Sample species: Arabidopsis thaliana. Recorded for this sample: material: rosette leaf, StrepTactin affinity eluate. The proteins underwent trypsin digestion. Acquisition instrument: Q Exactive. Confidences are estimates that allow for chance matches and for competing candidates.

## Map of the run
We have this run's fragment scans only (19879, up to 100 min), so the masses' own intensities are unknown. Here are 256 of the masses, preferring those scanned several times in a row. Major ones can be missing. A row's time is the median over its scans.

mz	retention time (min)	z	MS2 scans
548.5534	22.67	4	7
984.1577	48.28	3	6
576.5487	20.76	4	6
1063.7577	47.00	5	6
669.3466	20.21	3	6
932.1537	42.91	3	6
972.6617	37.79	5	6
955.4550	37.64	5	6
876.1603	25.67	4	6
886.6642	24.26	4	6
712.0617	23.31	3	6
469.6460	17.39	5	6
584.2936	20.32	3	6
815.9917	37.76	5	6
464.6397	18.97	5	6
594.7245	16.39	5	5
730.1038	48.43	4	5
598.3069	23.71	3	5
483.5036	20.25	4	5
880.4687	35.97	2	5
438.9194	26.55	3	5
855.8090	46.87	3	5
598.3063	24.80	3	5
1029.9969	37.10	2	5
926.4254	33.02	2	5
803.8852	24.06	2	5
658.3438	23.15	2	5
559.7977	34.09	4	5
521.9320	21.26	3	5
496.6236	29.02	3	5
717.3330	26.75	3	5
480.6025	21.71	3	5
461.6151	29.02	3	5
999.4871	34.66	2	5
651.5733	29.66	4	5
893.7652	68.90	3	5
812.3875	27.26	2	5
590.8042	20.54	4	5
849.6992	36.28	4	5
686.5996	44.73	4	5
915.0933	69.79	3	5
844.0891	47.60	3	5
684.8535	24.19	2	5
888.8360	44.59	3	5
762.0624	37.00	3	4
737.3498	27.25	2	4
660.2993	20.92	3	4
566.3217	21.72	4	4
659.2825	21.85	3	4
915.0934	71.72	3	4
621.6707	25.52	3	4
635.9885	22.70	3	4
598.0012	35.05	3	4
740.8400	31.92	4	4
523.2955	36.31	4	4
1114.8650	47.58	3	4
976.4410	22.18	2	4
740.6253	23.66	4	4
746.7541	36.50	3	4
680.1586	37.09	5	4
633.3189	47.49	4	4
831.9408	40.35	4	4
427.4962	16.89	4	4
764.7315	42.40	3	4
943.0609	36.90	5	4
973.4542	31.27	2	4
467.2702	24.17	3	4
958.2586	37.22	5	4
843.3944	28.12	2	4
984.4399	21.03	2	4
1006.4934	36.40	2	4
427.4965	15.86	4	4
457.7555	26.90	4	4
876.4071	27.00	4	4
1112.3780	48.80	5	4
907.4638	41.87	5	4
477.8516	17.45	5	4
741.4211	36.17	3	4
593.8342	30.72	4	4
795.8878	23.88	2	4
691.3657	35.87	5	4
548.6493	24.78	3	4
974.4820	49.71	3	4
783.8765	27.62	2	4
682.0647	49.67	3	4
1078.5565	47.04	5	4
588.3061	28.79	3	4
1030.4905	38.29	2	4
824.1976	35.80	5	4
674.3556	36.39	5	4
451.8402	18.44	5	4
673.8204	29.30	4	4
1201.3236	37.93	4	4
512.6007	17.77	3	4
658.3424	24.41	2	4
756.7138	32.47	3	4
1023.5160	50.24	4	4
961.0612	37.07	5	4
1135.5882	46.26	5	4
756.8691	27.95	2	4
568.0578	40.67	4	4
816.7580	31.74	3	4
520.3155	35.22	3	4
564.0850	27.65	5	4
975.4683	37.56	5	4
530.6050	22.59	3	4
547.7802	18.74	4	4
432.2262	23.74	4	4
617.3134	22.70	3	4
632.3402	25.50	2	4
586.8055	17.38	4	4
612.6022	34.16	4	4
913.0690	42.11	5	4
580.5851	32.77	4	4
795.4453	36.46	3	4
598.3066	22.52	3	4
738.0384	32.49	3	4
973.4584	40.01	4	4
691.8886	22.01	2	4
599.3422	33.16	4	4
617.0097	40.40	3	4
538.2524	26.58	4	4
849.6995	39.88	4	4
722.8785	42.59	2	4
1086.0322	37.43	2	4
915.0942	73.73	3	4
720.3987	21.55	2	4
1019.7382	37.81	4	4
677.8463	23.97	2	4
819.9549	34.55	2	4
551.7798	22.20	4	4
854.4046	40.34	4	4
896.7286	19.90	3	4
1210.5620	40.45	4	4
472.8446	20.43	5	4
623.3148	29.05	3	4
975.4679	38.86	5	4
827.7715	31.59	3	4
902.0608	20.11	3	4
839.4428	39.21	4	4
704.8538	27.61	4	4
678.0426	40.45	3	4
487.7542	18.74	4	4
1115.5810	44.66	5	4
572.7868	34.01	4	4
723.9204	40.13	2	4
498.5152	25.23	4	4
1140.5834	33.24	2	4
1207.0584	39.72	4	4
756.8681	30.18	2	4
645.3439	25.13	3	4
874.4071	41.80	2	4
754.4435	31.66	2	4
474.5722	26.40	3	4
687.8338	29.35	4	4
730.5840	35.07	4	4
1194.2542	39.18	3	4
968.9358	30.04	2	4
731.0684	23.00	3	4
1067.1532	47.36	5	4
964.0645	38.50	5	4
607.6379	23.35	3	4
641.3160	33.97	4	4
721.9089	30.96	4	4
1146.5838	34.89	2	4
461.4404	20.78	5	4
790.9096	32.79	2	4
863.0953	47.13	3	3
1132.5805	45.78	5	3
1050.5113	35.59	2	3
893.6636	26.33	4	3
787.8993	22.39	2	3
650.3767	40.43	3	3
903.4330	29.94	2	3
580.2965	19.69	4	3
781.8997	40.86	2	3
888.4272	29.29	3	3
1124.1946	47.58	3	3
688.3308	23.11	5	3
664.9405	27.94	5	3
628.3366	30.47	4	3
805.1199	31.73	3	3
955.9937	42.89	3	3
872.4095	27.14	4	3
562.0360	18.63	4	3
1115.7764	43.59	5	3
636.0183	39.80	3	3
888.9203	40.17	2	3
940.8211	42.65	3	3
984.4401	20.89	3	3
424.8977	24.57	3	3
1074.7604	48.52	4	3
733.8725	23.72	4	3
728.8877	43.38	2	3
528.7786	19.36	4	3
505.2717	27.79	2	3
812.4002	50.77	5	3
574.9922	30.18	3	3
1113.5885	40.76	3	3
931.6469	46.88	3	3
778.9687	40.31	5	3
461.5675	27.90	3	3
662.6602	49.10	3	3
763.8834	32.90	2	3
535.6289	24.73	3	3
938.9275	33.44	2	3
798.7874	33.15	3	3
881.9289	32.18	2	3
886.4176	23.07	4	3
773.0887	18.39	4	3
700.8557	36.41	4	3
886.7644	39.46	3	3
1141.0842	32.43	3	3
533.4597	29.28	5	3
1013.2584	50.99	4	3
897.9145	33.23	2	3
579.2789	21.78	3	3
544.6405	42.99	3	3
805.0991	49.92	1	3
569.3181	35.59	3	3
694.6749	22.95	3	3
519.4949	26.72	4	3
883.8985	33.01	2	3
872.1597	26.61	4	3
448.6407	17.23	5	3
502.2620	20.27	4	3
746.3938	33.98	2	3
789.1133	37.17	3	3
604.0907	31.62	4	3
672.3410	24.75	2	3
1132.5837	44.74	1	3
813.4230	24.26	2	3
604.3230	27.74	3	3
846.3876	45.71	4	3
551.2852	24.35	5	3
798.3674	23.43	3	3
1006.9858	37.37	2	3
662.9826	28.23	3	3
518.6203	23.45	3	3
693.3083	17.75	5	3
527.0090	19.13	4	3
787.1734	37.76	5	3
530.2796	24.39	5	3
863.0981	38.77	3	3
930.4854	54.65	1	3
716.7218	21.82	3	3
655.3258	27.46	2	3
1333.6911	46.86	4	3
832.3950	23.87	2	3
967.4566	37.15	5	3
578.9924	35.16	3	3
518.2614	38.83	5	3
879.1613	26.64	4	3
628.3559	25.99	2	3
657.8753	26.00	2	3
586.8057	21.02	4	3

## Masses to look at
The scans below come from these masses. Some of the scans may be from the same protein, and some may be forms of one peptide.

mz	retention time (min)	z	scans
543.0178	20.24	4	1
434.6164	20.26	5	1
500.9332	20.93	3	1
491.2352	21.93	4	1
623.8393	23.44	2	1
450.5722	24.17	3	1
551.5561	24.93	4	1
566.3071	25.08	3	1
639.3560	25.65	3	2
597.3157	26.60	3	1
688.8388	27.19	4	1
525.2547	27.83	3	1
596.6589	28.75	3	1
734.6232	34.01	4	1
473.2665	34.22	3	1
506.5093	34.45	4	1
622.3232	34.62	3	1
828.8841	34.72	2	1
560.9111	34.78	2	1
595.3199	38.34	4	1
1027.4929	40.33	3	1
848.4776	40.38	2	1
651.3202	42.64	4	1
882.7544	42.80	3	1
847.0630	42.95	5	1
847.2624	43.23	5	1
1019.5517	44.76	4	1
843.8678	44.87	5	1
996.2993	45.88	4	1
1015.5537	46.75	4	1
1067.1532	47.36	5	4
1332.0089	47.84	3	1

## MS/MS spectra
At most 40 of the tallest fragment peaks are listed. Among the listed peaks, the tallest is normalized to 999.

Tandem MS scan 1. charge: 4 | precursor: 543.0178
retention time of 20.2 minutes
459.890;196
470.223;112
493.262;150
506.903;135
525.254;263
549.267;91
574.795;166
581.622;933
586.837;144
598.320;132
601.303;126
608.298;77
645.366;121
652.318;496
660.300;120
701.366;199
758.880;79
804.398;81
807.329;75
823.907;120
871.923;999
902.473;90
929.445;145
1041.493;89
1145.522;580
Candidate: TIPDPEDKKPEDWDERAK
Confidence: probable, 90%
Runners-up: n/a
Protein: Calnexin homolog 1 (CNX1, P29402) (or a close relative)
Fragment annotation:
459.890;196 ?
470.223;112 ?
493.262;150 ?
506.903;135 ?
525.254;263 ?
549.267;91 y13+++
574.795;166 ?
581.622;933 y14+++
586.837;144 ?
598.320;132 ?
601.303;126 y5-NH3
608.298;77 ?
645.366;121 ?
652.318;496 y16+++
660.300;120 ?
701.366;199 y11++
758.880;79 y12++
804.398;81 y6
807.329;75 ?
823.907;120 ?
871.923;999 y14++
902.473;90 ?
929.445;145 y15++
1041.493;89 ?
1145.522;580 y9

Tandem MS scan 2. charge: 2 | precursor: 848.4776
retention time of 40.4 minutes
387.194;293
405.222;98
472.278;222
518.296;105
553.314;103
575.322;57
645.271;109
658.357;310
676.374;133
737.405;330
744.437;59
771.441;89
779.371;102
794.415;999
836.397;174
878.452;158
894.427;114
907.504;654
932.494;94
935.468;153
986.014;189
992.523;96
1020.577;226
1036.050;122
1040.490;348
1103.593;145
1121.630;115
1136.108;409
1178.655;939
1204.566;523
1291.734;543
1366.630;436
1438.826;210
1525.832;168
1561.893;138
Candidate: [Carbamidomethyl]-ISFLGTLIGPSPPSPR
Confidence: probable, 85%
Runners-up: n/a
Protein: Subtilisin-like protease SBT1.4 (SBT1.4, Q9LVJ1)
Fragment annotation:
387.194;293 ?
405.222;98 ?
472.278;222 ?
518.296;105 b4
553.314;103 y5
575.322;57 b5
645.271;109 ?
658.357;310 b6-H2O
676.374;133 b6
737.405;330 y7
744.437;59 ?
771.441;89 b7-H2O
779.371;102 ?
794.415;999 y8
836.397;174 ?
878.452;158 ?
894.427;114 ?
907.504;654 y9
932.494;94 ?
935.468;153 ?
986.014;189 ?
992.523;96 ?
1020.577;226 y10
1036.050;122 ?
1040.490;348 ?
1103.593;145 ?
1121.630;115 y11
1136.108;409 ?
1178.655;939 y12
1204.566;523 ?
1291.734;543 y13
1366.630;436 ?
1438.826;210 y14
1525.832;168 y15
1561.893;138 ?

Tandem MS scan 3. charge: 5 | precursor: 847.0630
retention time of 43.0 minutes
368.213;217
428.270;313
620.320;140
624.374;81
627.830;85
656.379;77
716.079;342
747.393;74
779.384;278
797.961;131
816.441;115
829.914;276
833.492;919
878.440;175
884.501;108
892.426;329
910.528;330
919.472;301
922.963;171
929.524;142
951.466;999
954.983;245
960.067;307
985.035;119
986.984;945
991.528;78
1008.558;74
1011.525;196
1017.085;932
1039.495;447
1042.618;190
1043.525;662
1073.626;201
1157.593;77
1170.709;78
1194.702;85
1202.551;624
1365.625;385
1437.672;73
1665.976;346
Candidate: GPNHLTPVILKPDVIAPGVNILAGWTGM[Oxidation]VGPTDLDIDPRR
Confidence: secure, 99%
Runners-up: n/a
Protein: Subtilisin-like protease SBT1.4 (SBT1.4, Q9LVJ1)
Fragment annotation:
368.213;217 ?
428.270;313 y3
620.320;140 b6
624.374;81 ?
627.830;85 y11++
656.379;77 y5
716.079;342 b21+++
747.393;74 y14-CH4SO++
779.384;278 y14++
797.961;131 b15++
816.441;115 b8
829.914;276 y15++
833.492;919 b16++
878.440;175 ?
884.501;108 y7
892.426;329 ?
910.528;330 b18++
919.472;301 y17-CH4SO++
922.963;171 y16++
929.524;142 b9
951.466;999 y17++
954.983;245 y18-CH4SO++
960.067;307 b19++
985.035;119 ?
986.984;945 y18++
991.528;78 ?
1008.558;74 b20-NH3++
1011.525;196 y19-CH4SO++
1017.085;932 b20++
1039.495;447 ?
1042.618;190 b10
1043.525;662 y19++
1073.626;201 b21++
1157.593;77 ?
1170.709;78 b11
1194.702;85 ?
1202.551;624 ?
1365.625;385 ?
1437.672;73 ?
1665.976;346 b16
Likely co-fragmented peptide: ALAAYYFGSEEAMIR, charge 2, m/z 846.41; its peaks: 892.43 -> y8 | 1039.50 -> y9 | 1202.55 -> y10 | 1365.63 -> y11

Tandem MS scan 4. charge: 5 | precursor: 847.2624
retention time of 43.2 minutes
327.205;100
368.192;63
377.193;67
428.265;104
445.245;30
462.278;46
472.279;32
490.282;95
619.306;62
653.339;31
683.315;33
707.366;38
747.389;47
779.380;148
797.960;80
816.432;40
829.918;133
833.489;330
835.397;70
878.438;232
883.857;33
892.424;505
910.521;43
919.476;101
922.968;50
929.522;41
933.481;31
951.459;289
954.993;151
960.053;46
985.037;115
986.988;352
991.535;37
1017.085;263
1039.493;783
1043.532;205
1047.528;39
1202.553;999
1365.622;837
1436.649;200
Candidate: GPNHLTPVILKPDVIAPGVNILAGWTGM[Oxidation]VGPTDLDIDPRR as its M+1 isotope
Confidence: probable, 85%
Runners-up: n/a
Protein: Subtilisin-like protease SBT1.4 (SBT1.4, Q9LVJ1)
Fragment annotation:
327.205;100 ?
368.192;63 int. PGVN
377.193;67 ?
428.265;104 y3
445.245;30 ?
462.278;46 ?
472.279;32 ?
490.282;95 ?
619.306;62 y11-NH3++
653.339;31 ?
683.315;33 ?
707.366;38 ?
747.389;47 y14-CH4SO++
779.380;148 y14++
797.960;80 b15++
816.432;40 b8
829.918;133 y15++
833.489;330 b16++
835.397;70 ?
878.438;232 ?
883.857;33 ?
892.424;505 ?
910.521;43 b18++
919.476;101 ?
922.968;50 y16++
929.522;41 b9
933.481;31 ?
951.459;289 y17++
954.993;151 ?
960.053;46 b19++
985.037;115 ?
986.988;352 y18++
991.535;37 ?
1017.085;263 b20++
1039.493;783 ?
1043.532;205 y19++
1047.528;39 ?
1202.553;999 ?
1365.622;837 ?
1436.649;200 ?

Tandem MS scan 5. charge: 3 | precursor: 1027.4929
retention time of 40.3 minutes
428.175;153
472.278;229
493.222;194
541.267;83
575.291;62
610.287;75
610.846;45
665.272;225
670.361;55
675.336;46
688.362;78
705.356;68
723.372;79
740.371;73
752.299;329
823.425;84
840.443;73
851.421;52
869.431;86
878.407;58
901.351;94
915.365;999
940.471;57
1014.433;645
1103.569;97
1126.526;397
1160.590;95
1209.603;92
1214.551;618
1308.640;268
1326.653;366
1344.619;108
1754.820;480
Candidate: VFTGTSLYAGESLPDSQLSLVYSGDC[Carbamidomethyl]GSR[Methyl]
Confidence: outside chance, 35%
Runners-up: n/a
Protein: Subtilisin-like protease SBT1.4 (SBT1.4, Q9LVJ1), if the peptide is right
Fragment annotation:
428.175;153 int. PDSQ
472.278;229 ?
493.222;194 y4
541.267;83 ?
575.291;62 b6-H2O
610.287;75 ?
610.846;45 ?
665.272;225 y6
670.361;55 ?
675.336;46 ?
688.362;78 b7-H2O
705.356;68 ?
723.372;79 ?
740.371;73 ?
752.299;329 y7
823.425;84 ?
840.443;73 ?
851.421;52 b8-H2O
869.431;86 b8
878.407;58 ?
901.351;94 ?
915.365;999 y8
940.471;57 b9
1014.433;645 y9
1103.569;97 ?
1126.526;397 b11
1160.590;95 ?
1209.603;92 ?
1214.551;618 y11
1308.640;268 b13-H2O
1326.653;366 b13
1344.619;108 ?
1754.820;480 y16

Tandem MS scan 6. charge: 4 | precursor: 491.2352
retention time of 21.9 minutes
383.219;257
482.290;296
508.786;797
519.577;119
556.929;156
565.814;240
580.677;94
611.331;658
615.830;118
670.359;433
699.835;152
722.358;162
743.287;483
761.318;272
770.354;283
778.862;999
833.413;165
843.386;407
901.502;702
Candidate: YLEGTSRDDWQEVHAR
Confidence: probable, 90%
Runners-up: n/a
Protein: Photolyase/cryptochrome alpha/beta domain-containing protein (C24_LOCUS19173, A0A5S9XVP4)
Fragment annotation:
383.219;257 y3
482.290;296 y4
508.786;797 ?
519.577;119 y13+++
556.929;156 ?
565.814;240 ?
580.677;94 ?
611.331;658 y5
615.830;118 ?
670.359;433 ?
699.835;152 y11++
722.358;162 y6-NH3
743.287;483 ?
761.318;272 ?
770.354;283 y13-NH3++
778.862;999 y13++
833.413;165 ?
843.386;407 y14++
901.502;702 ?

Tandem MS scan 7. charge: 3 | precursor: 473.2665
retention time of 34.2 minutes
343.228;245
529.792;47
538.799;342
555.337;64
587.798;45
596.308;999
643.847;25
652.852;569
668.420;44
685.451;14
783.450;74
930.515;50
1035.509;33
Candidate: LLDEFDLLQRR
Confidence: probable, 90%
Runners-up: n/a
Protein: ABC transporter F family member 5 (ABCF5, Q9LV93) (or a close relative)
Fragment annotation:
343.228;245 y5++
529.792;47 y8-H2O++
538.799;342 y8++
555.337;64 y4-NH3
587.798;45 y9-NH3++
596.308;999 y9++
643.847;25 y10-H2O++
652.852;569 y10++
668.420;44 y5-NH3
685.451;14 y5
783.450;74 y6-NH3
930.515;50 y7-NH3
1035.509;33 ?

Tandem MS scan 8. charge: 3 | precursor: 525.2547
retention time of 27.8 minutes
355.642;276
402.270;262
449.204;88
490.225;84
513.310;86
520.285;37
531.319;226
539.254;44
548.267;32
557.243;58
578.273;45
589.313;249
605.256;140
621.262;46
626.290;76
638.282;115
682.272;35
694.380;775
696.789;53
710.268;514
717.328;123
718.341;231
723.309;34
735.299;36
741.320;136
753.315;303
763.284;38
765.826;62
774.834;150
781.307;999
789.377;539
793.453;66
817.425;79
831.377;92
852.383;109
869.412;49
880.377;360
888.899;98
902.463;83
Candidate: NVGSNVDAVYEVGVK, carrying an aluminium ion in place of three protons (+23.958 Da) at an undetermined site
Confidence: uncertain, 40%
Runners-up: n/a
Protein: Subtilisin-like protease SBT1.4 (SBT1.4, Q9LVJ1), if the peptide is right
Fragment annotation:
355.642;276 ?
402.270;262 y4
449.204;88 int. YEVG
490.225;84 ?
513.310;86 y5-H2O
520.285;37 ?
531.319;226 y5
539.254;44 ?
548.267;32 ?
557.243;58 ?
578.273;45 ?
589.313;249 ?
605.256;140 ?
621.262;46 ?
626.290;76 ?
638.282;115 ?
682.272;35 a7
694.380;775 y6
696.789;53 ?
710.268;514 b7
717.328;123 ?
718.341;231 ?
723.309;34 ?
735.299;36 ?
741.320;136 ?
753.315;303 a8
763.284;38 b8-H2O
765.826;62 ?
774.834;150 ?
781.307;999 b8
789.377;539 ?
793.453;66 y7
817.425;79 ?
831.377;92 ?
852.383;109 a9
869.412;49 ?
880.377;360 b9
888.899;98 ?
902.463;83 ?

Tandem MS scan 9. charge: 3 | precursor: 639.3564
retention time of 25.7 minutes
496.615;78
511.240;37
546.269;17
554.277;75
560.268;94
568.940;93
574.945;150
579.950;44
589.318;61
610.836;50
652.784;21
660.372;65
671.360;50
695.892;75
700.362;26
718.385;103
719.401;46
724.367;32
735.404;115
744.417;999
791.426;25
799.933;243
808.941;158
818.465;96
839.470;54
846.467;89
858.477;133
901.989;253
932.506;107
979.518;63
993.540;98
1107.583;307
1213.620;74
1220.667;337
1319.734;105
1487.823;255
Candidate: ISVEPAVLNFKEANEKK
Confidence: secure, 99%
Runners-up: n/a
Protein: Subtilisin-like protease SBT1.7 (SBT1.7, O65351)
Fragment annotation:
496.615;78 ?
511.240;37 ?
546.269;17 ?
554.277;75 ?
560.268;94 ?
568.940;93 ?
574.945;150 ?
579.950;44 ?
589.318;61 ?
610.836;50 y10++
652.784;21 ?
660.372;65 y11++
671.360;50 ?
695.892;75 y12++
700.362;26 y6-H2O
718.385;103 ?
719.401;46 ?
724.367;32 ?
735.404;115 y13-H2O++
744.417;999 y13++
791.426;25 ?
799.933;243 y14-H2O++
808.941;158 y14++
818.465;96 ?
839.470;54 ?
846.467;89 y7
858.477;133 y15++
901.989;253 y16++
932.506;107 ?
979.518;63 ?
993.540;98 y8
1107.583;307 y9
1213.620;74 ?
1220.667;337 y10
1319.734;105 y11
1487.823;255 y13

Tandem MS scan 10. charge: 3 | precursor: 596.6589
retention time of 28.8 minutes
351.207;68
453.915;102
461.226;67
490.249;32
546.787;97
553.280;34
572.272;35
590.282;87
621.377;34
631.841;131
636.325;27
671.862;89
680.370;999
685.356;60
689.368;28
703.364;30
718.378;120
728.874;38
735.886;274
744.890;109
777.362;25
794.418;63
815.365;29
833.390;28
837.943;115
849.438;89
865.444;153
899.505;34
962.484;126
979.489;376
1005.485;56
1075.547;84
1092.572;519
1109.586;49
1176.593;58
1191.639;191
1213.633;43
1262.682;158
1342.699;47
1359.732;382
Against scan 9, the neutral mass is about 128.09 Da lighter. Shifted by that mass, divided by the ion's charge: scan 9's y7 to 718.38 (y6 here), y8 to 865.44 (y7 here), y9 to 979.49 (y8 here), y10 to 1092.57 (y9 here), y10++ to 546.79 (y9++ here).
Candidate: ISVEPAVLNFKEANEK
Confidence: secure, 99%
Runners-up: n/a
Protein: Subtilisin-like protease SBT1.7 (SBT1.7, O65351)
Fragment annotation:
351.207;68 ?
453.915;102 ?
461.226;67 ?
490.249;32 y8++
546.787;97 y9++
553.280;34 ?
572.272;35 y5-H2O
590.282;87 y5
621.377;34 ?
631.841;131 y11++
636.325;27 ?
671.862;89 y12-NH3++
680.370;999 y12++
685.356;60 ?
689.368;28 ?
703.364;30 ?
718.378;120 y6
728.874;38 ?
735.886;274 y13-H2O++
744.890;109 y13++
777.362;25 ?
794.418;63 y14++
815.365;29 ?
833.390;28 ?
837.943;115 y15++
849.438;89 ?
865.444;153 y7
899.505;34 ?
962.484;126 ?
979.489;376 y8
1005.485;56 ?
1075.547;84 y9-NH3
1092.572;519 y9
1109.586;49 ?
1176.593;58 ?
1191.639;191 y10
1213.633;43 ?
1262.682;158 y11
1342.699;47 y12-NH3
1359.732;382 y12

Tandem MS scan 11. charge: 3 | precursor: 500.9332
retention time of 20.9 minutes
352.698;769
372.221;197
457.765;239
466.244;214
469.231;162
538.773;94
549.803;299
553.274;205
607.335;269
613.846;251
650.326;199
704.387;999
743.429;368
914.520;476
Candidate: SISDPSPLPPHTPR
Confidence: probable, 90%
Runners-up: n/a
Protein: 2-isopropylmalate synthase 1, chloroplastic (IPMS1, Q9LPR4)
Fragment annotation:
352.698;769 y6++
372.221;197 ?
457.765;239 y8++
466.244;214 ?
469.231;162 ?
538.773;94 ?
549.803;299 y10++
553.274;205 ?
607.335;269 y5
613.846;251 ?
650.326;199 ?
704.387;999 y6
743.429;368 ?
914.520;476 y8

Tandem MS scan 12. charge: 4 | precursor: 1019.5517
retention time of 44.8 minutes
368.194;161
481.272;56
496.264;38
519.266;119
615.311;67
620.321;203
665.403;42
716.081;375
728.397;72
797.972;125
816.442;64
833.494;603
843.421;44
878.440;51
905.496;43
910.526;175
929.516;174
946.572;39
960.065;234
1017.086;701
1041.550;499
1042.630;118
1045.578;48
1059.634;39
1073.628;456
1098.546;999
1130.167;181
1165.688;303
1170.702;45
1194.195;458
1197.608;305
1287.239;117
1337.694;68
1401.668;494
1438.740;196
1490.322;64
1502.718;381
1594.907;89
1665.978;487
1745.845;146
Relative to scan 3, this peptide measures about 156.10 Da lighter. The peaks in common include scan 3's b15++, b16, b16++, b18++, b19++, b20++, b21++ and b21+++. Moved by the same mass: scan 3's y7 to 728.40 (y6 here).
Candidate: GPNHLTPVILKPDVIAPGVNILAGWTGM[Oxidation]VGPTDLDIDPR
Confidence: secure, 99%
Runners-up: n/a
Protein: Subtilisin-like protease SBT1.4 (SBT1.4, Q9LVJ1)
Fragment annotation:
368.194;161 int. PGVN
481.272;56 ?
496.264;38 ?
519.266;119 b5
615.311;67 y5
620.321;203 b6
665.403;42 ?
716.081;375 b21+++
728.397;72 y6
797.972;125 b15++
816.442;64 b8
833.494;603 b16++
843.421;44 y7
878.440;51 ?
905.496;43 ?
910.526;175 b18++
929.516;174 b9
946.572;39 ?
960.065;234 b19++
1017.086;701 b20++
1041.550;499 ?
1042.630;118 ?
1045.578;48 ?
1059.634;39 ?
1073.628;456 b21++
1098.546;999 y10
1130.167;181 b22++
1165.688;303 b23++
1170.702;45 b11
1194.195;458 b24++
1197.608;305 y11
1287.239;117 b25++
1337.694;68 ?
1401.668;494 y13
1438.740;196 ?
1490.322;64 ?
1502.718;381 y14
1594.907;89 ?
1665.978;487 b16
1745.845;146 y16

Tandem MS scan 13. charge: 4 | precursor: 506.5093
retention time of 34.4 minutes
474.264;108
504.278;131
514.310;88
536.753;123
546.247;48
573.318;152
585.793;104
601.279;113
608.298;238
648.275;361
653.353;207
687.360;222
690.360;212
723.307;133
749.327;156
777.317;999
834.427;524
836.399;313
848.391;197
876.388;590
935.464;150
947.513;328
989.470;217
Candidate: SLGGRDFDEVLFNHFAAK
Confidence: probable, 90%
Runners-up: n/a
Protein: Heat shock 70 kDa protein 15 (HSP70-15, F4HQD4) (or a close relative)
Fragment annotation:
474.264;108 y8++
504.278;131 ?
514.310;88 ?
536.753;123 ?
546.247;48 int. FNHF
573.318;152 y5
585.793;104 ?
601.279;113 ?
608.298;238 y16+++
648.275;361 ?
653.353;207 ?
687.360;222 y6
690.360;212 ?
723.307;133 ?
749.327;156 ?
777.317;999 ?
834.427;524 y7
836.399;313 ?
848.391;197 b8
876.388;590 ?
935.464;150 ?
947.513;328 y8
989.470;217 ?

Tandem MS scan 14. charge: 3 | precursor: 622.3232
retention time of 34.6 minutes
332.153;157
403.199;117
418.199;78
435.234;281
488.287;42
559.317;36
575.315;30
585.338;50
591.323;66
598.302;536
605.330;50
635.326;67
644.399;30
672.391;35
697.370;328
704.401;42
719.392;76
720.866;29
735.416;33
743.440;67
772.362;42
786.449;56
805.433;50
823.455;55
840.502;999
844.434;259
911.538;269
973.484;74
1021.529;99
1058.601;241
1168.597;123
Candidate: GKYIELTSEFVYPYR
Confidence: secure, 99%
Runners-up: n/a
Protein: Pyrophosphate--fructose 6-phosphate 1-phosphotransferase subunit beta 2 (PFP-BETA2, F4JGR5)
Fragment annotation:
332.153;157 ?
403.199;117 ?
418.199;78 ?
435.234;281 y3
488.287;42 ?
559.317;36 ?
575.315;30 ?
585.338;50 ?
591.323;66 b5
598.302;536 y4
605.330;50 ?
635.326;67 ?
644.399;30 ?
672.391;35 ?
697.370;328 y5
704.401;42 b6
719.392;76 ?
720.866;29 ?
735.416;33 ?
743.440;67 ?
772.362;42 ?
786.449;56 ?
805.433;50 ?
823.455;55 ?
840.502;999 ?
844.434;259 y6
911.538;269 ?
973.484;74 y7
1021.529;99 b9
1058.601;241 ?
1168.597;123 b10

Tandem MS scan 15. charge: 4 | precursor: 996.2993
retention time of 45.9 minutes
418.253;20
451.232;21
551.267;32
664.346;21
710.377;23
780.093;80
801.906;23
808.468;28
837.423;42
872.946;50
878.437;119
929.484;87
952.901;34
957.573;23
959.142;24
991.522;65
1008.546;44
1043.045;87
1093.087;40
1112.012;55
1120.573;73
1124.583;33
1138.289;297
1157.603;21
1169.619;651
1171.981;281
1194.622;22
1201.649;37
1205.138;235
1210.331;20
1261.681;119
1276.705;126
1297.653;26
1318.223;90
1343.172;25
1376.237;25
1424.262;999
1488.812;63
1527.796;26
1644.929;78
Candidate: GPNSITPNILKPDLIAPGVNILAAWTGAAGPTGLASDSRR
Confidence: probable, 90%
Runners-up: n/a
Protein: Subtilisin-like protease SBT1.7 (SBT1.7, O65351)
Fragment annotation:
418.253;20 y3
451.232;21 b5-H2O
551.267;32 ?
664.346;21 ?
710.377;23 ?
780.093;80 ?
801.906;23 y16++
808.468;28 ?
837.423;42 y17++
872.946;50 y18++
878.437;119 ?
929.484;87 y19++
952.901;34 ?
957.573;23 ?
959.142;24 ?
991.522;65 ?
1008.546;44 ?
1043.045;87 y21++
1093.087;40 ?
1112.012;55 ?
1120.573;73 ?
1124.583;33 ?
1138.289;297 y34+++
1157.603;21 ?
1169.619;651 y24++
1171.981;281 y35+++
1194.622;22 ?
1201.649;37 ?
1205.138;235 y25++
1210.331;20 ?
1261.681;119 y26++
1276.705;126 y38+++
1297.653;26 y14-H2O
1318.223;90 y27++
1343.172;25 ?
1376.237;25 ?
1424.262;999 y29++
1488.812;63 ?
1527.796;26 ?
1644.929;78 b16

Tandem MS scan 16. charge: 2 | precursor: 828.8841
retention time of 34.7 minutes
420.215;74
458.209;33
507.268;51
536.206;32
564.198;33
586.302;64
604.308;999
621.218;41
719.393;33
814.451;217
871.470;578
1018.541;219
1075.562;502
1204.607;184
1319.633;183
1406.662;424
Candidate: SYSDEGFGPIPSSWK
Confidence: secure, 99%
Runners-up: n/a
Protein: Subtilisin-like protease SBT1.7 (SBT1.7, O65351)
Fragment annotation:
420.215;74 ?
458.209;33 int. PSSW
507.268;51 ?
536.206;32 ?
564.198;33 b5-H2O
586.302;64 y5-H2O
604.308;999 y5
621.218;41 b6-H2O
719.393;33 ?
814.451;217 y7
871.470;578 y8
1018.541;219 y9
1075.562;502 y10
1204.607;184 y11
1319.633;183 y12
1406.662;424 y13

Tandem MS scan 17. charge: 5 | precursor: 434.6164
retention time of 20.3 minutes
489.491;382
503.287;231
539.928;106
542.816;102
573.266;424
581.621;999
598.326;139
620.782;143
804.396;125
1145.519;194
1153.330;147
The same neutral mass as scan 1, at another charge and at about the same time. Recurring here: that scan's y6, y9 and y14+++.
Candidate: TIPDPEDKKPEDWDERAK
Confidence: uncertain, 60%
Runners-up: n/a
Protein: Calnexin homolog 1 (CNX1, P29402) (or a close relative), if the peptide is right
Fragment annotation:
489.491;382 ?
503.287;231 y4
539.928;106 ?
542.816;102 ?
573.266;424 y9++
581.621;999 y14+++
598.326;139 ?
620.782;143 ?
804.396;125 y6
1145.519;194 y9
1153.330;147 ?

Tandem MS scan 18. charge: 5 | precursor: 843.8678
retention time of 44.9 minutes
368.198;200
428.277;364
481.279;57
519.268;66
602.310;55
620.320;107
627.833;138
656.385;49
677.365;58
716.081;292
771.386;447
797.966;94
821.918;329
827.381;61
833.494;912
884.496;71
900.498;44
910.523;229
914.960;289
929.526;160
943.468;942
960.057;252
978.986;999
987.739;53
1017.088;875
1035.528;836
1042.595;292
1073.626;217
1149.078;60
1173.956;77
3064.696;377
Relative to scan 3, this peptide measures about 15.98 Da lighter. Recurring here: that scan's b19++, b20++, b21++, b21+++, y3, y5, y7 and y11++. Shifted by that mass, divided by the ion's charge: that scan's y14++ to 771.39, y15++ to 821.92, y16++ to 914.96, y17++ to 943.47, y18++ to 978.99.
Candidate: GPNHLTPVILKPDVIAPGVNILAGWTGMVGPTDLDIDPRR
Confidence: secure, 99%
Runners-up: n/a
Protein: Subtilisin-like protease SBT1.4 (SBT1.4, Q9LVJ1)
Fragment annotation:
368.198;200 ?
428.277;364 y3
481.279;57 int. PGVNI
519.268;66 b5
602.310;55 b6-H2O
620.320;107 b6
627.833;138 y11++
656.385;49 y5
677.365;58 y12++
716.081;292 b21+++
771.386;447 y14++
797.966;94 b15++
821.918;329 y15++
827.381;61 ?
833.494;912 b16++
884.496;71 y7
900.498;44 ?
910.523;229 b18++
914.960;289 y16++
929.526;160 b9
943.468;942 y17++
960.057;252 b19++
978.986;999 y18++
987.739;53 ?
1017.088;875 b20++
1035.528;836 y19++
1042.595;292 b10
1073.626;217 b21++
1149.078;60 y21++
1173.956;77 ?
3064.696;377 ?

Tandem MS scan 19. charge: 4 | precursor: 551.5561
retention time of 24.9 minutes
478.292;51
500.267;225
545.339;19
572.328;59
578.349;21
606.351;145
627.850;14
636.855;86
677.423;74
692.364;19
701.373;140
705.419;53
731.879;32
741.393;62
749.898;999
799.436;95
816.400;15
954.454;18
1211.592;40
Candidate: unassigned

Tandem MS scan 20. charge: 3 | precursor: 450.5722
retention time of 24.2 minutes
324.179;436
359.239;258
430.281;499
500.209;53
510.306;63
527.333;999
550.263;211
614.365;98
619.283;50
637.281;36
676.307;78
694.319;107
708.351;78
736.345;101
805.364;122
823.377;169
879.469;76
Candidate: SVHPEWSPAAIR
Confidence: probable, 90%
Runners-up: n/a
Protein: Subtilisin-like protease SBT1.7 (SBT1.7, O65351)
Fragment annotation:
324.179;436 ?
359.239;258 y3
430.281;499 y4
500.209;53 ?
510.306;63 y5-NH3
527.333;999 y5
550.263;211 b5
614.365;98 y6
619.283;50 ?
637.281;36 ?
676.307;78 ?
694.319;107 ?
708.351;78 a6
736.345;101 b6
805.364;122 b7-H2O
823.377;169 b7
879.469;76 ?

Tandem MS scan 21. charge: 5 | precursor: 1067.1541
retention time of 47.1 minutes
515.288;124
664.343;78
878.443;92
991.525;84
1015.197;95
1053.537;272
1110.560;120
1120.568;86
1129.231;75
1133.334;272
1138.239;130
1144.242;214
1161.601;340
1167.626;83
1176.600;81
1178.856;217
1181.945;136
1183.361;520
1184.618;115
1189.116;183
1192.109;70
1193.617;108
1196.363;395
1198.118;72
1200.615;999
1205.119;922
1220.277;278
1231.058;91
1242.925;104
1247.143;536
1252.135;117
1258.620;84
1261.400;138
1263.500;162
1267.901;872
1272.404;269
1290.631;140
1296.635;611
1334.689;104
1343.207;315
Candidate: unidentified

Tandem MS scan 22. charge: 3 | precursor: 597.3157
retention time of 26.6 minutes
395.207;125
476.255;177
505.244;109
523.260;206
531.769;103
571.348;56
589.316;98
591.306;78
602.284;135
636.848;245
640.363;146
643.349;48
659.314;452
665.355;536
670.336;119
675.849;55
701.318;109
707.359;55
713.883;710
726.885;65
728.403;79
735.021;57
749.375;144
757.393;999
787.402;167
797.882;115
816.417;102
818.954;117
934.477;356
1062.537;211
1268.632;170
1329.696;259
Candidate: YISPGPIQFKGPGSDAR
Confidence: secure, 99%
Runners-up: n/a
Protein: Pyrophosphate--fructose 6-phosphate 1-phosphotransferase subunit beta 2 (PFP-BETA2, F4JGR5)
Fragment annotation:
395.207;125 ?
476.255;177 y14+++
505.244;109 y5
523.260;206 y10-NH3++
531.769;103 y10++
571.348;56 ?
589.316;98 ?
591.306;78 prec-H2O+++
602.284;135 y6
636.848;245 y12++
640.363;146 ?
643.349;48 b12++
659.314;452 y7
665.355;536 y13++
670.336;119 ?
675.849;55 ?
701.318;109 ?
707.359;55 ?
713.883;710 y14++
726.885;65 ?
728.403;79 b7
735.021;57 ?
749.375;144 ?
757.393;999 y15++
787.402;167 y8
797.882;115 ?
816.417;102 ?
818.954;117 ?
934.477;356 y9
1062.537;211 y10
1268.632;170 ?
1329.696;259 y13

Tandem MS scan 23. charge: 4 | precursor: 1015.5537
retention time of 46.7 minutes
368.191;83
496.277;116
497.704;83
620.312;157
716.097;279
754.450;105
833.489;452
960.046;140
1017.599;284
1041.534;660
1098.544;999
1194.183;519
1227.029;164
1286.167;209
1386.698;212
Against scan 12, this peptide measures about 15.99 Da lighter. The peaks in common include scan 12's b6, b16++, b19++, b21+++, b24++ and y10.
Candidate: GPNHLTPVILKPDVIAPGVNILAGWTGMVGPTDLDIDPR
Confidence: uncertain, 60%
Runners-up: n/a
Protein: Subtilisin-like protease SBT1.4 (SBT1.4, Q9LVJ1), if the peptide is right
Fragment annotation:
368.191;83 int. PGVN
496.277;116 int. PDVIA
497.704;83 ?
620.312;157 b6
716.097;279 b21+++
754.450;105 ?
833.489;452 b16++
960.046;140 b19++
1017.599;284 ?
1041.534;660 y9
1098.544;999 y10
1194.183;519 b24++
1227.029;164 ?
1286.167;209 ?
1386.698;212 ?

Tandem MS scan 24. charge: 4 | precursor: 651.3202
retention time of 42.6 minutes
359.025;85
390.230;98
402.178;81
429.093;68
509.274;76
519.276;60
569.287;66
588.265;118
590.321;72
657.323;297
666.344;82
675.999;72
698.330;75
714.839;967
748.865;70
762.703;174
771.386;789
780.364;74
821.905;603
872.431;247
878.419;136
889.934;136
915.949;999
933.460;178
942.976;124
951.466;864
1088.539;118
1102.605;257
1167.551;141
Candidate: GELQC[Carbamidomethyl]IASTTLDEFRSQFEKDK
Confidence: probable, 90%
Runners-up: n/a
Protein: Chaperone protein ClpD, chloroplastic (CLPD, P42762)
Fragment annotation:
359.025;85 ?
390.230;98 y3
402.178;81 int. LQC[Carbamidomethyl]
429.093;68 ?
509.274;76 ?
519.276;60 y4
569.287;66 ?
588.265;118 ?
590.321;72 ?
657.323;297 y10++
666.344;82 y5
675.999;72 ?
698.330;75 ?
714.839;967 y11++
748.865;70 ?
762.703;174 ?
771.386;789 y12++
780.364;74 ?
821.905;603 y13++
872.431;247 y14++
878.419;136 ?
889.934;136 ?
915.949;999 y15++
933.460;178 ?
942.976;124 ?
951.466;864 y16++
1088.539;118 ?
1102.605;257 ?
1167.551;141 ?

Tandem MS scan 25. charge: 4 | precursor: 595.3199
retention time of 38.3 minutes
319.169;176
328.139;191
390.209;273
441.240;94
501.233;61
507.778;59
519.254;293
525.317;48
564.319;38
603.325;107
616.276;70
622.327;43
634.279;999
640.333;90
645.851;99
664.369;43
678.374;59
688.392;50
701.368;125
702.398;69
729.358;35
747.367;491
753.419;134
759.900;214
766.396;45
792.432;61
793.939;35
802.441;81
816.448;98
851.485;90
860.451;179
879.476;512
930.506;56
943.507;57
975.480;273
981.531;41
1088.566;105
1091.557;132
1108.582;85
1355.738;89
Candidate: YIADRFLPDKAIDLIDEAGSR
Confidence: probable, 90%
Runners-up: n/a
Protein: Chaperone protein ClpD, chloroplastic (CLPD, P42762)
Fragment annotation:
319.169;176 y3
328.139;191 ?
390.209;273 y4
441.240;94 ?
501.233;61 y5-H2O
507.778;59 ?
519.254;293 y5
525.317;48 ?
564.319;38 ?
603.325;107 ?
616.276;70 y6-H2O
622.327;43 ?
634.279;999 y6
640.333;90 int. PDKAID
645.851;99 b11++
664.369;43 ?
678.374;59 ?
688.392;50 ?
701.368;125 y19+++
702.398;69 b12++
729.358;35 y7-H2O
747.367;491 y7
753.419;134 ?
759.900;214 b13++
766.396;45 b6
792.432;61 ?
793.939;35 ?
802.441;81 ?
816.448;98 b14++
851.485;90 a7
860.451;179 y8
879.476;512 b7
930.506;56 b16++
943.507;57 ?
975.480;273 y9
981.531;41 ?
1088.566;105 y10
1091.557;132 b9
1108.582;85 ?
1355.738;89 ?

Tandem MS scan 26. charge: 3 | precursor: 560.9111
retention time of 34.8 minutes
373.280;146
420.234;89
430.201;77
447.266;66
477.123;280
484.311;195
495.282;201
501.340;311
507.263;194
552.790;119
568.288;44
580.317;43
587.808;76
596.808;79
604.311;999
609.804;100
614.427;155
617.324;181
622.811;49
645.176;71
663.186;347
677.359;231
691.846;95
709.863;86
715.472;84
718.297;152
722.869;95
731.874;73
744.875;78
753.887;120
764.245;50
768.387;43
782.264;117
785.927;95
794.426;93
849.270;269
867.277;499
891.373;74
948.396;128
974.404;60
Candidate: SYSDEGFGPIPSSWK plus an aluminium ion in place of three protons (+23.958 Da), site not determined
Confidence: uncertain, 40%
Runners-up: n/a
Protein: Subtilisin-like protease SBT1.7 (SBT1.7, O65351), if the peptide is right
Fragment annotation:
373.280;146 ?
420.234;89 ?
430.201;77 ?
447.266;66 ?
477.123;280 b4
484.311;195 ?
495.282;201 ?
501.340;311 ?
507.263;194 y4
552.790;119 ?
568.288;44 ?
580.317;43 ?
587.808;76 ?
596.808;79 ?
604.311;999 y5
609.804;100 ?
614.427;155 ?
617.324;181 ?
622.811;49 ?
645.176;71 b6-H2O
663.186;347 b6
677.359;231 ?
691.846;95 ?
709.863;86 ?
715.472;84 ?
718.297;152 ?
722.869;95 ?
731.874;73 ?
744.875;78 ?
753.887;120 ?
764.245;50 ?
768.387;43 ?
782.264;117 ?
785.927;95 ?
794.426;93 ?
849.270;269 b8-H2O
867.277;499 b8
891.373;74 ?
948.396;128 ?
974.404;60 ?

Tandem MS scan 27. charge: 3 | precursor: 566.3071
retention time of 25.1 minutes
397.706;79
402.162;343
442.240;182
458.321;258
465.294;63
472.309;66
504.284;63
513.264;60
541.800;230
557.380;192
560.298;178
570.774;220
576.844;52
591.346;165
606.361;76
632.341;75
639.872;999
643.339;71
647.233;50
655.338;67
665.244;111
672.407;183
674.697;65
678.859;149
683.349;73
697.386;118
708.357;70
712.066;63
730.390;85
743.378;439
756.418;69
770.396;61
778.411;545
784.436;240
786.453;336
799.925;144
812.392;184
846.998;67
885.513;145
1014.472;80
Candidate: DGRKPEEVNDVLGLR
Confidence: probable, 90%
Runners-up: n/a
Protein: Probable GTP diphosphokinase CRSH, chloroplastic (CRSH, Q84R11)
Fragment annotation:
397.706;79 ?
402.162;343 ?
442.240;182 ?
458.321;258 ?
465.294;63 ?
472.309;66 ?
504.284;63 ?
513.264;60 b9++
541.800;230 ?
557.380;192 y5
560.298;178 prec-H2O+++
570.774;220 b10++
576.844;52 ?
591.346;165 ?
606.361;76 ?
632.341;75 ?
639.872;999 ?
643.339;71 ?
647.233;50 ?
655.338;67 ?
665.244;111 ?
672.407;183 y6
674.697;65 ?
678.859;149 ?
683.349;73 b6
697.386;118 ?
708.357;70 ?
712.066;63 ?
730.390;85 ?
743.378;439 ?
756.418;69 ?
770.396;61 ?
778.411;545 ?
784.436;240 ?
786.453;336 y7
799.925;144 ?
812.392;184 b7
846.998;67 ?
885.513;145 y8
1014.472;80 ?

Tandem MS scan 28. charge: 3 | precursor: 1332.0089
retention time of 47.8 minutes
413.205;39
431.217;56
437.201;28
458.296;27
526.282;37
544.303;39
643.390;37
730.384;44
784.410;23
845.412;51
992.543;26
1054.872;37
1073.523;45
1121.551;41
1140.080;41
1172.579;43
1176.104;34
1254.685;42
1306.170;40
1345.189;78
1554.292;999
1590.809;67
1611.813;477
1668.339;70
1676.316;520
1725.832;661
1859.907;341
Candidate: TVTEIVEDPLSEAFLAGSFKPGDTAFVVLDDTGNPSVR
Confidence: probable, 90%
Runners-up: n/a
Protein: Chaperone protein ClpD, chloroplastic (CLPD, P42762)
Fragment annotation:
413.205;39 b4-H2O
431.217;56 b4
437.201;28 ?
458.296;27 ?
526.282;37 b5-H2O
544.303;39 b5
643.390;37 ?
730.384;44 y7
784.410;23 ?
845.412;51 y8
992.543;26 ?
1054.872;37 ?
1073.523;45 y10
1121.551;41 ?
1140.080;41 y22++
1172.579;43 y11
1176.104;34 ?
1254.685;42 ?
1306.170;40 ?
1345.189;78 ?
1554.292;999 y30++
1590.809;67 y15
1611.813;477 y31++
1668.339;70 ?
1676.316;520 y32++
1725.832;661 y33++
1859.907;341 b18

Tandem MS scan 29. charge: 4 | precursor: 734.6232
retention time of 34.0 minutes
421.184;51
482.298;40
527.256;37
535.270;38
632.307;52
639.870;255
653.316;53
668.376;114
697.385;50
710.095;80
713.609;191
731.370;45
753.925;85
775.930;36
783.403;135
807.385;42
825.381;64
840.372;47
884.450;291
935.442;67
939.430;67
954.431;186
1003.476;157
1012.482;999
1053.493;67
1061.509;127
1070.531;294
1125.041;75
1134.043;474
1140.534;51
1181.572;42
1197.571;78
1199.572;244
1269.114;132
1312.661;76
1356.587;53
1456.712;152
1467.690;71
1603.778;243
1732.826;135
Candidate: SVVLGGGVGSVPGHEFGSIEWTDGEHVVK
Confidence: probable, 90%
Runners-up: n/a
Protein: Subtilisin-like protease SBT1.4 (SBT1.4, Q9LVJ1)
Fragment annotation:
421.184;51 int. PGHE
482.298;40 ?
527.256;37 y9-NH3++
535.270;38 y14+++
632.307;52 ?
639.870;255 ?
653.316;53 ?
668.376;114 y6
697.385;50 ?
710.095;80 ?
713.609;191 ?
731.370;45 ?
753.925;85 ?
775.930;36 ?
783.403;135 y7
807.385;42 ?
825.381;64 ?
840.372;47 ?
884.450;291 y8
935.442;67 y16++
939.430;67 ?
954.431;186 ?
1003.476;157 y18-H2O++
1012.482;999 y18++
1053.493;67 ?
1061.509;127 ?
1070.531;294 y9
1125.041;75 y21-H2O++
1134.043;474 y21++
1140.534;51 ?
1181.572;42 y10-H2O
1197.571;78 ?
1199.572;244 y10
1269.114;132 y25++
1312.661;76 y11
1356.587;53 ?
1456.712;152 y13
1467.690;71 ?
1603.778;243 y14
1732.826;135 y15

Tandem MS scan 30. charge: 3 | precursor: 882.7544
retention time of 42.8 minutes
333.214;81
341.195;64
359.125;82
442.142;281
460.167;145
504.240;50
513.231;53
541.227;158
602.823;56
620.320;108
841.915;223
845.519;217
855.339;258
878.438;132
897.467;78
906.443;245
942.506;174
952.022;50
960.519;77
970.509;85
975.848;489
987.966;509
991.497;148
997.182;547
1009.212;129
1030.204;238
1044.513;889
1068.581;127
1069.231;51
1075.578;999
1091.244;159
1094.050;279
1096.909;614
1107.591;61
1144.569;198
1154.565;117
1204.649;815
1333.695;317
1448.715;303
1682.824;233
Candidate: DDQTVLYESFDEPFDGRWIVSK
Confidence: secure, 99%
Runners-up: n/a
Protein: Calnexin homolog 1 (CNX1, P29402)
Fragment annotation:
333.214;81 y3
341.195;64 ?
359.125;82 b3
442.142;281 ?
460.167;145 b4
504.240;50 ?
513.231;53 ?
541.227;158 b5-H2O
602.823;56 y10++
620.320;108 ?
841.915;223 y14++
845.519;217 ?
855.339;258 ?
878.438;132 ?
897.467;78 ?
906.443;245 y15++
942.506;174 y8-H2O
952.022;50 ?
960.519;77 y8
970.509;85 ?
975.848;489 ?
987.966;509 y16++
991.497;148 ?
997.182;547 ?
1009.212;129 ?
1030.204;238 ?
1044.513;889 y17++
1068.581;127 ?
1069.231;51 ?
1075.578;999 ?
1091.244;159 ?
1094.050;279 y18++
1096.909;614 ?
1107.591;61 y9
1144.569;198 y19++
1154.565;117 ?
1204.649;815 y10
1333.695;317 y11
1448.715;303 y12
1682.824;233 y14

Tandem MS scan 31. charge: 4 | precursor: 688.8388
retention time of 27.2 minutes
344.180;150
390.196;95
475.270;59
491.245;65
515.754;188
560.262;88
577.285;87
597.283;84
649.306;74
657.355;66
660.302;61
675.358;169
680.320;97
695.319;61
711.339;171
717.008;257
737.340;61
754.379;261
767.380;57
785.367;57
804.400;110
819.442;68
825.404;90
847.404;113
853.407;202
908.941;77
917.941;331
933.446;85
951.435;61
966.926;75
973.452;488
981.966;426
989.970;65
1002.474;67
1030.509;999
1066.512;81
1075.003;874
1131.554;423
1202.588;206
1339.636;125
Candidate: TLEFLWQEGHTAHATPEEAEKEAK
Confidence: secure, 99%
Runners-up: n/a
Protein: Proline--tRNA ligase, chloroplastic/mitochondrial (OVA6, Q9FYR6)
Fragment annotation:
344.180;150 b3
390.196;95 ?
475.270;59 ?
491.245;65 b4
515.754;188 y9++
560.262;88 ?
577.285;87 ?
597.283;84 ?
649.306;74 ?
657.355;66 y6-H2O
660.302;61 ?
675.358;169 y6
680.320;97 ?
695.319;61 ?
711.339;171 ?
717.008;257 b19+++
737.340;61 ?
754.379;261 ?
767.380;57 ?
785.367;57 ?
804.400;110 y7
819.442;68 ?
825.404;90 ?
847.404;113 ?
853.407;202 y16++
908.941;77 y17-H2O++
917.941;331 y17++
933.446;85 y8
951.435;61 ?
966.926;75 ?
973.452;488 y18-NH3++
981.966;426 y18++
989.970;65 ?
1002.474;67 ?
1030.509;999 y9
1066.512;81 ?
1075.003;874 b19++
1131.554;423 y10
1202.588;206 y11
1339.636;125 y12

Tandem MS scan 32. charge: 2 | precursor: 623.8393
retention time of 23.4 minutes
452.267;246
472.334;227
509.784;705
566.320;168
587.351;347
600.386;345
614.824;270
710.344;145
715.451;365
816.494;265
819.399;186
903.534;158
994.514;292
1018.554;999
Candidate: DIDSTKDLIAR
Confidence: secure, 99%
Runners-up: n/a
Protein: ABC transporter F family member 5 (ABCF5, Q9LV93)
Fragment annotation:
452.267;246 y8++
472.334;227 y4
509.784;705 y9++
566.320;168 y10++
587.351;347 y5
600.386;345 ?
614.824;270 prec-H2O++
710.344;145 ?
715.451;365 y6
816.494;265 y7
819.399;186 ?
903.534;158 y8
994.514;292 ?
1018.554;999 y9

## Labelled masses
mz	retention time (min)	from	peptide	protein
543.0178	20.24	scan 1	TIPDPEDKKPEDWDERAK	CNX1 (or a close relative)
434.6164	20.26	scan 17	TIPDPEDKKPEDWDERAK (uncertain)	CNX1 (or a close relative), if the peptide is right
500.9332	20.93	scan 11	SISDPSPLPPHTPR	IPMS1
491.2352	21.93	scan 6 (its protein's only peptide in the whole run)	YLEGTSRDDWQEVHAR	Photolyase/cryptochrome alpha/beta domain-containing protein (A0A5S9XVP4) (rests on one peptide)
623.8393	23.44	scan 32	DIDSTKDLIAR	ABCF5
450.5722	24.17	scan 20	SVHPEWSPAAIR	SBT1.7
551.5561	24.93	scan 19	unlabelled	-
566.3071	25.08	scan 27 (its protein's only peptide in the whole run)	DGRKPEEVNDVLGLR	CRSH (rests on one peptide)
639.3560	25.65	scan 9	ISVEPAVLNFKEANEKK	SBT1.7
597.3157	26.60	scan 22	YISPGPIQFKGPGSDAR	PFP-BETA2
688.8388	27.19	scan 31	TLEFLWQEGHTAHATPEEAEKEAK	OVA6
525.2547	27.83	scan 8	NVGSNVDAVYEVGVK plus an aluminium ion in place of three protons (+23.958 Da), site not determined (only a guess)	SBT1.4, if the peptide is right
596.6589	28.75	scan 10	ISVEPAVLNFKEANEK	SBT1.7
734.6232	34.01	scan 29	SVVLGGGVGSVPGHEFGSIEWTDGEHVVK	SBT1.4
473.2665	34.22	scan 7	LLDEFDLLQRR	ABCF5 (or a close relative)
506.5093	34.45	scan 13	SLGGRDFDEVLFNHFAAK	HSP70-15 (or a close relative)
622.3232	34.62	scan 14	GKYIELTSEFVYPYR	PFP-BETA2
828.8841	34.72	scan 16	SYSDEGFGPIPSSWK	SBT1.7
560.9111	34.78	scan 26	SYSDEGFGPIPSSWK with an aluminium ion in place of three protons (+23.958 Da) (unlocalised) (only a guess)	SBT1.7, if the peptide is right
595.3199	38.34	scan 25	YIADRFLPDKAIDLIDEAGSR	CLPD
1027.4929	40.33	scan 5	VFTGTSLYAGESLPDSQLSLVYSGDC[Carbamidomethyl]GSR[Methyl] (only a guess)	SBT1.4, if the peptide is right
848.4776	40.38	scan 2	[Carbamidomethyl]-ISFLGTLIGPSPPSPR	SBT1.4
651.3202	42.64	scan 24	GELQC[Carbamidomethyl]IASTTLDEFRSQFEKDK	CLPD
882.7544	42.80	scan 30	DDQTVLYESFDEPFDGRWIVSK	CNX1
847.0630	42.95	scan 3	GPNHLTPVILKPDVIAPGVNILAGWTGM[Oxidation]VGPTDLDIDPRR	SBT1.4
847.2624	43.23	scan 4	GPNHLTPVILKPDVIAPGVNILAGWTGM[Oxidation]VGPTDLDIDPRR as its M+1 isotope	SBT1.4
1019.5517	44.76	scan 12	GPNHLTPVILKPDVIAPGVNILAGWTGM[Oxidation]VGPTDLDIDPR	SBT1.4
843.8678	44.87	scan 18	GPNHLTPVILKPDVIAPGVNILAGWTGMVGPTDLDIDPRR	SBT1.4
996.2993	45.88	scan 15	GPNSITPNILKPDLIAPGVNILAAWTGAAGPTGLASDSRR	SBT1.7
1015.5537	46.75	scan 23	GPNHLTPVILKPDVIAPGVNILAGWTGMVGPTDLDIDPR (uncertain)	SBT1.4, if the peptide is right
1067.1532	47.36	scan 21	unlabelled	-
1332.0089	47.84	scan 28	TVTEIVEDPLSEAFLAGSFKPGDTAFVVLDDTGNPSVR	CLPD

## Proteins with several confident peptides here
- Scans 1 and 30: 2 peptides of Calnexin homolog 1 (CNX1, P29402). These scans cover residues 26-47 and 222-239 of its 530 residues. 1 of the peptides could also come from a close relative. Scan 17 may belong here too.
- Scans 2, 3, 4, 12, 18 and 29: 4 peptides of Subtilisin-like protease SBT1.4 (SBT1.4, Q9LVJ1). These scans cover residues 474-489, 497-536 and 734-762 of its 777 residues. Scans 5, 8 and 23 may belong here too.
- Scans 7 and 32: 2 peptides of ABC transporter F family member 5 (ABCF5, Q9LV93). These scans cover residues 216-226 and 365-375 of its 692 residues. 1 of the peptides could also come from a close relative.
- Scans 9, 10, 15, 16 and 20: 5 peptides of Subtilisin-like protease SBT1.7 (SBT1.7, O65351). These scans cover residues 148-162, 493-532, 557-568 and 701-717 of its 757 residues. Scan 26 may belong here too.
- Scans 14 and 22: 2 peptides of Pyrophosphate--fructose 6-phosphate 1-phosphotransferase subunit beta 2 (PFP-BETA2, F4JGR5). These scans cover residues 145-159 and 541-557 of its 569 residues.
- Scans 24, 25 and 28: 3 peptides of Chaperone protein ClpD, chloroplastic (CLPD, P42762). These scans cover residues 420-441, 494-514 and 891-928 of its 945 residues.